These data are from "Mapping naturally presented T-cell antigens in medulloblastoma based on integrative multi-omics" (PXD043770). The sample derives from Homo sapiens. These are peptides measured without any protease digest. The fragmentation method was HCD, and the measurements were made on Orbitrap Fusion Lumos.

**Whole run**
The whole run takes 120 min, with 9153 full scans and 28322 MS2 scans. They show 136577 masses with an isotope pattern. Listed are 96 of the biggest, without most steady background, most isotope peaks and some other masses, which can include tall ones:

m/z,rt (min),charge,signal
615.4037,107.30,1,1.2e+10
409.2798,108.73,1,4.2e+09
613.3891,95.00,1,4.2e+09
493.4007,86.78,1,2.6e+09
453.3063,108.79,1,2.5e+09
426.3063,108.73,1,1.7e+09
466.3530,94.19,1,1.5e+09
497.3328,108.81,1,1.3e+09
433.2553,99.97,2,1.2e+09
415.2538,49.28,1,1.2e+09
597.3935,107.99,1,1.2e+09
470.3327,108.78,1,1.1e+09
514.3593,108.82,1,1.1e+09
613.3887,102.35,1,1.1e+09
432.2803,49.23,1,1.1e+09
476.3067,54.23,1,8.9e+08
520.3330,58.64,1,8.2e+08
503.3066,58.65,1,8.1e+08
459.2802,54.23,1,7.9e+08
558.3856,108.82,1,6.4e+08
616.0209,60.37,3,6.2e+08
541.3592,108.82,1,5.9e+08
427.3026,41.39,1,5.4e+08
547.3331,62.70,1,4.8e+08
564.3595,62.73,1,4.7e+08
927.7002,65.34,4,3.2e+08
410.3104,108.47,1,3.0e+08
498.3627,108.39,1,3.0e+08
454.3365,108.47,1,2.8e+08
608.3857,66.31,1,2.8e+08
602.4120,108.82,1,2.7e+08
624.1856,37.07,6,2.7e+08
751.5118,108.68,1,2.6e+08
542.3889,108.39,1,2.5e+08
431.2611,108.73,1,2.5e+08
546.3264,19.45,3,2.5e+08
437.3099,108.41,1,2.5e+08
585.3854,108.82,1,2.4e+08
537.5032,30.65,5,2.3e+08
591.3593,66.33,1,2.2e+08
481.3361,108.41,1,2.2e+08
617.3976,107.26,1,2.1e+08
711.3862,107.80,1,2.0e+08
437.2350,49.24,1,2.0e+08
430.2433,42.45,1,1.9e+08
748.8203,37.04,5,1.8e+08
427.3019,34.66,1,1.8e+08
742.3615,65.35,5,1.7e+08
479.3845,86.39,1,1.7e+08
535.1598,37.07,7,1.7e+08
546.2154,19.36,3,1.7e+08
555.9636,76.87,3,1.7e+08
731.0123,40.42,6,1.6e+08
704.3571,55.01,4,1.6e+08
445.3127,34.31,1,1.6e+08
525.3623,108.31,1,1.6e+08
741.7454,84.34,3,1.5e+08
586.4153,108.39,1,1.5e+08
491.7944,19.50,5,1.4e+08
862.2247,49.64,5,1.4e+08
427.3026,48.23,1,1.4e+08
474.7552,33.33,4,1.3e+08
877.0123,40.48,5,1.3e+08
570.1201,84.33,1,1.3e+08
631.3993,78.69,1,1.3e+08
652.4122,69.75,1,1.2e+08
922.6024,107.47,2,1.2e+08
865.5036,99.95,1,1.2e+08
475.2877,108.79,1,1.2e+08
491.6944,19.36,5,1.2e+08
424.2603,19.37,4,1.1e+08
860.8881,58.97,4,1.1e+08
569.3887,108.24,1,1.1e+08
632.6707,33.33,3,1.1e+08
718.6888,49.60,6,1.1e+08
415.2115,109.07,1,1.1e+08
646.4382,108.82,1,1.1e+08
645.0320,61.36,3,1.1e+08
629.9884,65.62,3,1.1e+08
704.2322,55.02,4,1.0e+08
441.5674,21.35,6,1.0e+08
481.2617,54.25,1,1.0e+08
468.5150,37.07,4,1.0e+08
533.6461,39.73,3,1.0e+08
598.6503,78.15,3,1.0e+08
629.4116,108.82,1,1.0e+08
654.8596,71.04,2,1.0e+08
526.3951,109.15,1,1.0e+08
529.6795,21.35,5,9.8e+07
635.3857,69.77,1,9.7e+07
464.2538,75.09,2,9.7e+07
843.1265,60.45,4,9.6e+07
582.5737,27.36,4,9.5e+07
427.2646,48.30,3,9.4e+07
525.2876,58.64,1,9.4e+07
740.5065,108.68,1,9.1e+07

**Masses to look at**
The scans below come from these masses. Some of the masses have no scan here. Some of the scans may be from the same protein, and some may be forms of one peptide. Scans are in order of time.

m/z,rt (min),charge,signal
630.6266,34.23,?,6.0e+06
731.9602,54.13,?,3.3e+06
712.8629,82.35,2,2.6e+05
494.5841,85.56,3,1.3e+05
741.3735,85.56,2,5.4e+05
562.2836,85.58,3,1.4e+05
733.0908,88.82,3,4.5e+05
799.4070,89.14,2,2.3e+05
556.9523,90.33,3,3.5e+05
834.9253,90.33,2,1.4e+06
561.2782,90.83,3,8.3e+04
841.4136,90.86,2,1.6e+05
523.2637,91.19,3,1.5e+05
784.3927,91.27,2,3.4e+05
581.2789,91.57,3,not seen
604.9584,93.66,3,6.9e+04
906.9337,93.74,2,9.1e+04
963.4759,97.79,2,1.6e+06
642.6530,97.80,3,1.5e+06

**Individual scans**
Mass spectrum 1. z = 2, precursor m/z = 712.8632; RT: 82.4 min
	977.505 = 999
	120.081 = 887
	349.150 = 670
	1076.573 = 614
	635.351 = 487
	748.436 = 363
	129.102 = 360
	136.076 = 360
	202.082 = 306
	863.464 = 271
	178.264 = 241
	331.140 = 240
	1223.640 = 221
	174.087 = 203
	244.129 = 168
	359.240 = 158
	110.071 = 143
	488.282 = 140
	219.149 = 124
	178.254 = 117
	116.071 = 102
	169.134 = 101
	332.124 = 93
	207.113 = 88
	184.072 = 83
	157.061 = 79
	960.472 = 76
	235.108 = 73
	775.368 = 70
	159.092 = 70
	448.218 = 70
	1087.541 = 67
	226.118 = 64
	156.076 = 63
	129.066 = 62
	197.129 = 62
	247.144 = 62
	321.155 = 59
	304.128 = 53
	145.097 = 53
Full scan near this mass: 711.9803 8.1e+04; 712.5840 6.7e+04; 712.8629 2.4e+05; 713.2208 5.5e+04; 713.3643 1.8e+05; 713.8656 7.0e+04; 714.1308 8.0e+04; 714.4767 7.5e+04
Matched peaks: {"y3 +RIA": 359.240, "y4 +E": 488.282, "y5 +F": 635.351, "y6 +I": 748.436, "y7 +D": 863.464, "y8 +N": 977.505, "y9 +V": 1076.573, "y10 +F": 1223.640, "b2 +NS": 202.082, "b3 +F": 349.150, "b4 +V": 448.218, "y8-NH3": 960.472, "b2-H2O": 184.072, "b3-H2O": 331.140, "b3-NH3": 332.124, "a2": 174.087, "a3": 321.155, "SF-CO internal": 207.113, "FV-CO internal": 219.149, "SF internal": 235.108, "FV internal": 247.144, "Imm-F": 120.081}
Proposed peptide: NSFVNDIFERIA, 0.99

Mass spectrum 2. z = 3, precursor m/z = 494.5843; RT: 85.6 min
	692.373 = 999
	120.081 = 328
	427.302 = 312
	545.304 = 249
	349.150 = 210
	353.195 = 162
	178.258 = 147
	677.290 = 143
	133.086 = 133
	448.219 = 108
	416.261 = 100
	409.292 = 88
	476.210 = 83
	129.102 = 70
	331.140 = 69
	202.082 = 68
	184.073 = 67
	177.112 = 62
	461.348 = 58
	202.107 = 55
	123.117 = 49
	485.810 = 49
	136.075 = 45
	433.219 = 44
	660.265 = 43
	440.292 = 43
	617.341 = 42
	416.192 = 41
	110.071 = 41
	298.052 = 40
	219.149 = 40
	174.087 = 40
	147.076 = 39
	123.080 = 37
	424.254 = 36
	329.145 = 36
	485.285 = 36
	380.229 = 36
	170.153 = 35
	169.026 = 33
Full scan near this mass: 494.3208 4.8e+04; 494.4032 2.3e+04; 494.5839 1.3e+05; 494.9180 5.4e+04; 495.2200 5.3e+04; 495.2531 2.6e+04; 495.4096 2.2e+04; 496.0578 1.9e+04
Compared with scan 1, this peptide measures about 57.02 Da heavier. Shared peaks include scan 1's b2, b3 and b4. Shifted by that mass: that scan's y3 to 416.261 (y4 here), y4 to 545.304 (y5 here), y5 to 692.373 (y6 here).
Matched peaks: {"y2 +AG": 147.076, "y4 +RI": 416.261, "y5 +E": 545.304, "y6 +F": 692.373, "b2 +NS": 202.082, "b3 +F": 349.150, "b4 +V": 448.219, "b6 +ND": 677.290, "b2-H2O": 184.073, "b3-H2O": 331.140, "b6-NH3": 660.265, "a2": 174.087, "VND internal": 329.145, "FER internal": 433.219, "FVND internal": 476.210, "Imm-F": 120.081}
Proposed peptide: NSFVNDIFERIAG, 0.99

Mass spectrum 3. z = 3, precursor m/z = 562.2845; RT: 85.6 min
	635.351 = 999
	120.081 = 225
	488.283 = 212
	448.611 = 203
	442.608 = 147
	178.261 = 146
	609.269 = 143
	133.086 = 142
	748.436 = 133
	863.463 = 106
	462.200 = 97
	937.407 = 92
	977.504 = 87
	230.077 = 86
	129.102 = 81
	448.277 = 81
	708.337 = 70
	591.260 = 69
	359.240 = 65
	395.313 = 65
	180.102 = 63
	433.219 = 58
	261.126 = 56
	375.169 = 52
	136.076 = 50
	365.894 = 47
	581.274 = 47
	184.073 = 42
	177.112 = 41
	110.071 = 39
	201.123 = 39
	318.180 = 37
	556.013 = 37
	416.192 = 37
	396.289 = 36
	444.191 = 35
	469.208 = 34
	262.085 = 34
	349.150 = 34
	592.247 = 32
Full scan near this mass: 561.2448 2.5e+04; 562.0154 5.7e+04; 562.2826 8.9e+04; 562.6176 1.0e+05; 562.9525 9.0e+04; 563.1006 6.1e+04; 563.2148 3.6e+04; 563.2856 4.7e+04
Against scan 1, this peptide measures about 260.12 Da heavier. The peaks in common include scan 1's y3, y4, y5, y6, y7 and y8. Moved by the same mass: that scan's b2 to 462.200 (b4 here), b3 to 609.269 (b5 here), b4 to 708.337 (b6 here).
Matched peaks: {"y3 +RIA": 359.240, "y4 +E": 488.283, "y5 +F": 635.351, "y5²⁺": 318.180, "y6 +I": 748.436, "y7 +D": 863.463, "y8 +N": 977.504, "b2 +IM[Oxidation]": 261.126, "b3 +N": 375.169, "b4 +S": 462.200, "b5 +F": 609.269, "b6 +V": 708.337, "b8 +ND": 937.407, "b4-H2O": 444.191, "b5-H2O": 591.260, "b5-NH3": 592.247, "a5": 581.274, "ND internal": 230.077, "M[Oxidation]N internal": 262.085, "NSF internal": 349.150, "FER internal": 433.219, "Imm-F": 120.081}
Proposed peptide: IM[Oxidation]NSFVNDIFERIA, 0.99

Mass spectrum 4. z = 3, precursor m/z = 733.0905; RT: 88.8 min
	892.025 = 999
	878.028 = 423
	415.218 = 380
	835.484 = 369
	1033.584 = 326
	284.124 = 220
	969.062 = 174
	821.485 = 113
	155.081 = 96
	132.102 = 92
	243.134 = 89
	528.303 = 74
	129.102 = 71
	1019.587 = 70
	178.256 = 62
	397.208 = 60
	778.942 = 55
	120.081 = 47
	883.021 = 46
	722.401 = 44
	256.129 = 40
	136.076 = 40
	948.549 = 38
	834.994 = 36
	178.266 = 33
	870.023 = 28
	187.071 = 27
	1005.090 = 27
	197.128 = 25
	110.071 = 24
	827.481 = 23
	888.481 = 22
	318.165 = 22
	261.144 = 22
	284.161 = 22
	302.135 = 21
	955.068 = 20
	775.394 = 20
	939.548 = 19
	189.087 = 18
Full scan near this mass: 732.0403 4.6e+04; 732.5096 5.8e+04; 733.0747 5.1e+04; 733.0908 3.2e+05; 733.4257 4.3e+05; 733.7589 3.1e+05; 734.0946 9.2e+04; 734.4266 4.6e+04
Matched peaks: {"y1 +L": 132.102, "y2 +E": 261.144, "y3 +G": 318.165, "y4 +P": 415.218, "y5 +L": 528.303, "y17²⁺": 948.549, "y18²⁺ +I": 1005.090, "b2 +ST": 189.087, "b7": 775.394, "b8 +I": 888.481, "b13²⁺": 722.401, "b14²⁺ +L": 778.942, "b15²⁺ +L": 835.484, "b16²⁺ +L": 892.025, "b18²⁺ +PG": 969.062, "b19²⁺ +E": 1033.584, "y2-H2O": 243.134, "y4-H2O": 397.208, "y17-H2O²⁺": 939.548, "b3-H2O": 284.161, "b16-H2O²⁺": 883.021, "PG internal": 155.081, "GE internal": 187.071, "PGE internal": 284.124}
Proposed peptide: STITSREIQTAVRLLLPGEL, 0.99

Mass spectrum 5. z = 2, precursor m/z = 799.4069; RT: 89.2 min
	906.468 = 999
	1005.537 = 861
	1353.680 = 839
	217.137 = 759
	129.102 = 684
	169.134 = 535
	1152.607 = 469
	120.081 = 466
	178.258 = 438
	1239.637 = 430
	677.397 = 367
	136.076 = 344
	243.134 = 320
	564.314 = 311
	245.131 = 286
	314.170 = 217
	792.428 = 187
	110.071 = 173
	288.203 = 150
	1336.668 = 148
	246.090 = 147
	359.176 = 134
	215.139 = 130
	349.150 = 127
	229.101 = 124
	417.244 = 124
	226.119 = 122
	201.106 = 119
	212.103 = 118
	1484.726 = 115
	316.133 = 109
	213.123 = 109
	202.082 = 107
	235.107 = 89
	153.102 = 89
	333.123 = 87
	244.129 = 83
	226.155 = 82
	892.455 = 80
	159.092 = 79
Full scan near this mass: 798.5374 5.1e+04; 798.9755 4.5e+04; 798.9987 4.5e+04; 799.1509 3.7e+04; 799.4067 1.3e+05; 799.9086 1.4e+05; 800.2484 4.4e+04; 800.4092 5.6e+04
Matched peaks: {"y2 +RI": 288.203, "y3 +E": 417.244, "y4 +F": 564.314, "y5 +I": 677.397, "y6 +D": 792.428, "y7 +N": 906.468, "y8 +V": 1005.537, "y9 +F": 1152.607, "y10 +S": 1239.637, "y11 +N": 1353.680, "y12 +M": 1484.726, "b2 +IM": 245.131, "b3 +N": 359.176, "y11-NH3": 1336.668, "a2": 217.137, "NS internal": 202.082, "SF internal": 235.107, "MN internal": 246.090, "MNS internal": 333.123, "NSF internal": 349.150, "Imm-F": 120.081}
Proposed peptide: IMNSFVNDIFERI, 0.99

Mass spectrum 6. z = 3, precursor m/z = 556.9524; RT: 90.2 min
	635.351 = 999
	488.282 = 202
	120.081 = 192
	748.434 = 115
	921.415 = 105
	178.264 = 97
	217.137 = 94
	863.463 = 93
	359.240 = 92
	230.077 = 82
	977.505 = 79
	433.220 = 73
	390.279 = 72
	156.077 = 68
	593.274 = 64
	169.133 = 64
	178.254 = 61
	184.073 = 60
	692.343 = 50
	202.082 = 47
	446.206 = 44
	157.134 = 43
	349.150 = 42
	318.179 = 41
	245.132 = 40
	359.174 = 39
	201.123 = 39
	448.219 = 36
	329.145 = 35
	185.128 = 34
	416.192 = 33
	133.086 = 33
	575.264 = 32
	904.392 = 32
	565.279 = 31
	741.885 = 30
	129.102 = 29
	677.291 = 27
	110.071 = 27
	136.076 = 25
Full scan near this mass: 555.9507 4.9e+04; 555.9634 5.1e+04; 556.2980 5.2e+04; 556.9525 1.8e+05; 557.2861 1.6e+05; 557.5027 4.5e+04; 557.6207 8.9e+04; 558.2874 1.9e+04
Compared with scan 3, this peptide measures about 16.00 Da lighter. The peaks in common include that scan's y3, y4, y5, y5²⁺, y6, y7 and y8. Shifted by that mass: scan 3's b2 to 245.132, b3 to 359.174, b4 to 446.206, b5 to 593.274, b6 to 692.343.
Matched peaks: {"y3 +RIA": 359.240, "y4 +E": 488.282, "y5 +F": 635.351, "y5²⁺": 318.179, "y6 +I": 748.434, "y7 +D": 863.463, "y8 +N": 977.505, "b2 +IM": 245.132, "b3 +N": 359.174, "b4 +S": 446.206, "b5 +F": 593.274, "b6 +V": 692.343, "b8 +ND": 921.415, "y2-H2O": 185.128, "b5-H2O": 575.264, "b8-NH3": 904.392, "a2": 217.137, "a5": 565.279, "NS-H2O internal": 184.073, "NS internal": 202.082, "ND internal": 230.077, "VND internal": 329.145, "NSF internal": 349.150, "FER internal": 433.220, "NSFV internal": 448.219, "Imm-F": 120.081}
Proposed peptide: IMNSFVNDIFERIA, 0.99

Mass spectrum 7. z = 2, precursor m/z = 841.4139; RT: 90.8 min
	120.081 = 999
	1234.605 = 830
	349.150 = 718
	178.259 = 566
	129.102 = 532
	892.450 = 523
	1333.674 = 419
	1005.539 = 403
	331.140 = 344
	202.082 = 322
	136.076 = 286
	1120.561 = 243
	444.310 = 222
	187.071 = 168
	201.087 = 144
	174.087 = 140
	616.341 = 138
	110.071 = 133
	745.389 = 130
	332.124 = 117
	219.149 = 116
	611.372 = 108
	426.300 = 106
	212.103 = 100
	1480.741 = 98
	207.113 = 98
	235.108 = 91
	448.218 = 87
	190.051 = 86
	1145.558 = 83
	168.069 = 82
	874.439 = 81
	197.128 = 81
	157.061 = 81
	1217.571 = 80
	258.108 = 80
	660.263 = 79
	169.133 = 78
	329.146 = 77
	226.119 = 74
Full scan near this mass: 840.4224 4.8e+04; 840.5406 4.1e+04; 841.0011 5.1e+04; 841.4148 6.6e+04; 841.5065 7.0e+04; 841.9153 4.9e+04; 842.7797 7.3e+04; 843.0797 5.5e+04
Against scan 2, this peptide measures about 200.08 Da heavier. Recurring here: that scan's b2, b3 and b4. Shifted by that mass: scan 2's y4 to 616.341 (y6 here), y5 to 745.389 (y7 here), y6 to 892.450 (y8 here).
Matched peaks: {"y6": 616.341, "y7 +E": 745.389, "y8 +F": 892.450, "y9 +I": 1005.539, "y10 +D": 1120.561, "y11 +N": 1234.605, "y12 +V": 1333.674, "y13 +F": 1480.741, "b2 +NS": 202.082, "b3 +F": 349.150, "b4 +V": 448.218, "y2-H2O": 201.087, "y3-H2O": 258.108, "y4-H2O": 329.146, "y8-H2O": 874.439, "y11-NH3": 1217.571, "b3-H2O": 331.140, "b3-NH3": 332.124, "b6-NH3": 660.263, "a2": 174.087, "GE internal": 187.071, "SF-CO internal": 207.113, "SF internal": 235.108, "Imm-F": 120.081}
Proposed peptide: NSFVNDIFERIAGEA, 0.99

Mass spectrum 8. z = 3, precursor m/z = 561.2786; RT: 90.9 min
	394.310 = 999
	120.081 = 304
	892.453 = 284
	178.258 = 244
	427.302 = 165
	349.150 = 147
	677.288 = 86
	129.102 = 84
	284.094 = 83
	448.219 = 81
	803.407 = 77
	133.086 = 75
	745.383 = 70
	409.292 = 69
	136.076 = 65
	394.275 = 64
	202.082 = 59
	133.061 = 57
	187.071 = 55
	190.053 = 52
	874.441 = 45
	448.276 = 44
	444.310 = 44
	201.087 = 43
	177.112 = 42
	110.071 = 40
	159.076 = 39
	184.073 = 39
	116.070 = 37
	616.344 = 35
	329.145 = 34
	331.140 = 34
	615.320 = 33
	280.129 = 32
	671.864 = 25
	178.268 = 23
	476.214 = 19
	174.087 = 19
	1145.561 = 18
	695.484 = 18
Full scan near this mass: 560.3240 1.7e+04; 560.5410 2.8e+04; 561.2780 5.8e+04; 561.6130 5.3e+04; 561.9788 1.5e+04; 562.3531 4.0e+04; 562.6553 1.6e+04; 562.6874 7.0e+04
Same neutral mass as scan 7, at another charge and at about the same time. Recurring here: that scan's b2, b3, b4, y6, y7 and y8.
Matched peaks: {"y6": 616.344, "y7 +E": 745.383, "y8 +F": 892.453, "b2 +NS": 202.082, "b3 +F": 349.150, "b4 +V": 448.219, "b6 +ND": 677.288, "y2-H2O": 201.087, "y4-H2O": 329.145, "y8-H2O": 874.441, "b2-H2O": 184.073, "b3-H2O": 331.140, "a2": 174.087, "FVND internal": 476.214, "Imm-F": 120.081}
Proposed peptide: NSFVNDIFERIAGEA, 0.99

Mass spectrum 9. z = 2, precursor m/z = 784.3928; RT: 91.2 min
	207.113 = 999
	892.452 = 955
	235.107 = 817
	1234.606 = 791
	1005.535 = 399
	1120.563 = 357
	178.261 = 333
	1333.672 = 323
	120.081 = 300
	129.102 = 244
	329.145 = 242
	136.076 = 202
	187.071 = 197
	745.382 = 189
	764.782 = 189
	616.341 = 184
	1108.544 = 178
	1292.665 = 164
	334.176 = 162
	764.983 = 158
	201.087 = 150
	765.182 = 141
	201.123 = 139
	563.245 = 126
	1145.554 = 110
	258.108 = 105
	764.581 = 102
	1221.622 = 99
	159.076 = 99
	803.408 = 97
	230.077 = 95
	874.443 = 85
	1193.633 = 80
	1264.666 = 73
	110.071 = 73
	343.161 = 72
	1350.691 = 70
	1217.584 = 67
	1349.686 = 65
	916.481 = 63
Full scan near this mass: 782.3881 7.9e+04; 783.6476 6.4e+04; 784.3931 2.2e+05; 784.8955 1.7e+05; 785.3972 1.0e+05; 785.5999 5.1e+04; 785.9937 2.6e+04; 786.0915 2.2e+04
Against scan 7, the neutral mass is about 114.04 Da lighter. The peaks in common include scan 7's y6, y7, y8, y9, y10, y11 and y12. Shifted by that mass: that scan's b3 to 235.107 (b2 here), b4 to 334.176 (b3 here).
Matched peaks: {"y6": 616.341, "y7 +E": 745.382, "y8 +F": 892.452, "y9 +I": 1005.535, "y10 +D": 1120.563, "y11 +N": 1234.606, "y12 +V": 1333.672, "b2 +SF": 235.107, "b3 +V": 334.176, "b5 +ND": 563.245, "b9": 1108.544, "b10 +I": 1221.622, "b11 +A": 1292.665, "b12 +G": 1349.686, "y2-H2O": 201.087, "y3-H2O": 258.108, "y4-H2O": 329.145, "y8-H2O": 874.443, "y11-NH3": 1217.584, "a2": 207.113, "a10": 1193.633, "a11": 1264.666, "GE-CO internal": 159.076, "GE internal": 187.071, "ND internal": 230.077, "NDI internal": 343.161, "Imm-F": 120.081, "b12 iso1": 1350.691}
Proposed peptide: SFVNDIFERIAGEA, 0.99

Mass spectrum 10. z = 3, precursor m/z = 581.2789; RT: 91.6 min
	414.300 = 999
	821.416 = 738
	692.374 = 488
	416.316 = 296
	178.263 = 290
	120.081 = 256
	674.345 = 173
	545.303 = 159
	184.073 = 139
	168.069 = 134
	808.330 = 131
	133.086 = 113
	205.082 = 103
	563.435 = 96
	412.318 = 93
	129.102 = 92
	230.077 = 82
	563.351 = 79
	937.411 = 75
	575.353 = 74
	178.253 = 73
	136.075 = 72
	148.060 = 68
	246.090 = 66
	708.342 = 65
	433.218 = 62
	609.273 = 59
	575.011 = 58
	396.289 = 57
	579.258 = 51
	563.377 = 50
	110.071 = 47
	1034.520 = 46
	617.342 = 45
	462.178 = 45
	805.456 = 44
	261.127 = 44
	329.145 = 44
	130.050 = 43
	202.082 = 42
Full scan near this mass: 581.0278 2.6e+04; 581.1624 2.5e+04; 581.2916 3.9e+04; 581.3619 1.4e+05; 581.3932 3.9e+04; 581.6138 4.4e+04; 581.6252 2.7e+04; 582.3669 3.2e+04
Matched peaks: {"y1 +E": 148.060, "y2 +G": 205.082, "y5 +RIA": 545.303, "y6 +E": 674.345, "y7 +F": 821.416, "b2 +MN": 246.090, "b5 +SFV": 579.258, "b7 +ND": 808.330, "y1-H2O": 130.050, "b4-H2O": 462.178, "VND internal": 329.145, "FER internal": 433.218, "Imm-F": 120.081}
Proposed peptide: MNSFVNDIFERIAGE, 0.99

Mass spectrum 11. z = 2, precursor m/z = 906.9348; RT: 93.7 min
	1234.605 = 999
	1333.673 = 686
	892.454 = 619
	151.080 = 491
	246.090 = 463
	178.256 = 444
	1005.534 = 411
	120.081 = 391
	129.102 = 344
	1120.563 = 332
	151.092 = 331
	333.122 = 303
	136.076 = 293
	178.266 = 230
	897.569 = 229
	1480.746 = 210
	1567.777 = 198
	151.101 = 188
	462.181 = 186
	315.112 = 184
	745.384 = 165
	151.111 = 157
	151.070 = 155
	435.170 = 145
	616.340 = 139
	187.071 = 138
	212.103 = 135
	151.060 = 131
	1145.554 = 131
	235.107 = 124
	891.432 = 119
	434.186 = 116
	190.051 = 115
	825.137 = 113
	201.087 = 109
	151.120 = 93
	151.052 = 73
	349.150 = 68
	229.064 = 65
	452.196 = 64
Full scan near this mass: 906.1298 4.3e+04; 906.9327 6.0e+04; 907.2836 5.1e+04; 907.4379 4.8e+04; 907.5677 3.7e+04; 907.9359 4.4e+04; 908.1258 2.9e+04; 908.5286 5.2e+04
Relative to scan 10, this peptide measures about 71.04 Da heavier. Shared peaks include scan 10's b2. Shifted by that mass: scan 10's y5 to 616.340 (y6 here), y6 to 745.384 (y7 here), y7 to 892.454 (y8 here).
Matched peaks: {"y6": 616.340, "y7 +E": 745.384, "y8 +F": 892.454, "y9 +I": 1005.534, "y10 +D": 1120.563, "y11 +N": 1234.605, "y12 +V": 1333.673, "y13 +F": 1480.746, "y14 +S": 1567.777, "b2 +MN": 246.090, "b3 +S": 333.122, "y2-H2O": 201.087, "b2-NH3": 229.064, "b3-H2O": 315.112, "b4-H2O": 462.181, "GE internal": 187.071, "SF internal": 235.107, "NSF internal": 349.150, "Imm-F": 120.081}
Proposed peptide: MNSFVNDIFERIAGEA, 0.99

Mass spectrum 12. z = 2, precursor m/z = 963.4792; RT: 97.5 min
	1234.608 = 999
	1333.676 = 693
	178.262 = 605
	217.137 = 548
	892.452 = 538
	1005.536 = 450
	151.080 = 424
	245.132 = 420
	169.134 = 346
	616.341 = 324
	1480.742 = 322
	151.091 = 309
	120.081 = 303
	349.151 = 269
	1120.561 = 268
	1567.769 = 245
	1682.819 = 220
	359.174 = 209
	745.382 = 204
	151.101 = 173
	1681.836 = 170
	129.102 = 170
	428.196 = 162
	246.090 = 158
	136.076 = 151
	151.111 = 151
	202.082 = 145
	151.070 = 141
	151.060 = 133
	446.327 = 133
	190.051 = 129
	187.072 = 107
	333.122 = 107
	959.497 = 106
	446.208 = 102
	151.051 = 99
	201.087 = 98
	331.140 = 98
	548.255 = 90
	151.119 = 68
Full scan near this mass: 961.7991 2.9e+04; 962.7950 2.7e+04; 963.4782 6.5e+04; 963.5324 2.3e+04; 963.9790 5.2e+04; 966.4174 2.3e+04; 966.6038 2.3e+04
Compared with scan 11, this peptide measures about 113.09 Da heavier. The peaks in common include scan 11's y7, y8, y9, y10, y11, y12, y13 and y14. Moved by the same mass: that scan's b2 to 359.174 (b3 here), b3 to 446.208 (b4 here).
Matched peaks: {"y6": 616.341, "y7 +E": 745.382, "y8 +F": 892.452, "y9 +I": 1005.536, "y10 +D": 1120.561, "y11 +N": 1234.608, "y12 +V": 1333.676, "y13 +F": 1480.742, "y14 +S": 1567.769, "b2 +IM": 245.132, "b3 +N": 359.174, "b4 +S": 446.208, "y2-H2O": 201.087, "b4-H2O": 428.196, "a2": 217.137, "GE internal": 187.072, "NS internal": 202.082, "MN internal": 246.090, "NSF-H2O internal": 331.140, "MNS internal": 333.122, "NSF internal": 349.151, "Imm-F": 120.081}
Proposed peptide: IMNSFVNDIFERIAGEA, 0.99

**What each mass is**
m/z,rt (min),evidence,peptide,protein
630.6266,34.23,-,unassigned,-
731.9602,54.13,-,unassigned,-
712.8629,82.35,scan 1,NSFVNDIFERIA,H2BC4 (or a close relative)
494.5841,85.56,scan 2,NSFVNDIFERIAG,H2BC4 (or a close relative)
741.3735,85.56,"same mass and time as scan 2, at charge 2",NSFVNDIFERIAG,H2BC4 (or a close relative)
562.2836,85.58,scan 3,IM[Oxidation]NSFVNDIFERIA,H2BC4 (or a close relative)
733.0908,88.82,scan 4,STITSREIQTAVRLLLPGEL,H2BC4 (or a close relative)
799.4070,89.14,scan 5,IMNSFVNDIFERI,H2BC4 (or a close relative)
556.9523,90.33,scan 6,IMNSFVNDIFERIA,H2BC4 (or a close relative)
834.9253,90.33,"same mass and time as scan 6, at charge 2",IMNSFVNDIFERIA,H2BC4 (or a close relative)
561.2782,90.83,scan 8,NSFVNDIFERIAGEA,H2BC4 (or a close relative)
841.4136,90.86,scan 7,NSFVNDIFERIAGEA,H2BC4 (or a close relative)
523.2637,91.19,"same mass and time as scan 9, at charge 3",SFVNDIFERIAGEA,H2BC4 (or a close relative)
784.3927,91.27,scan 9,SFVNDIFERIAGEA,H2BC4 (or a close relative)
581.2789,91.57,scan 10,MNSFVNDIFERIAGE,H2BC4 (or a close relative)
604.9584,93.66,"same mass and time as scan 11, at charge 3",MNSFVNDIFERIAGEA,H2BC4 (or a close relative)
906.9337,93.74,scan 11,MNSFVNDIFERIAGEA,H2BC4 (or a close relative)
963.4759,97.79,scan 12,IMNSFVNDIFERIAGEA,H2BC4 (or a close relative)
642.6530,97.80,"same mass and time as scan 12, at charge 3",IMNSFVNDIFERIAGEA,H2BC4 (or a close relative)

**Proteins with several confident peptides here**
- Scans 1, 2, 3, 4, 5, 6, 7, 8, 9, 10, 11 and 12: 10 peptides of Histone H2B type 1-C/E/F/G/I (H2BC4, P62807). These scans cover residues 62-78 and 88-107 of its 126 residues. Each could also come from a close relative.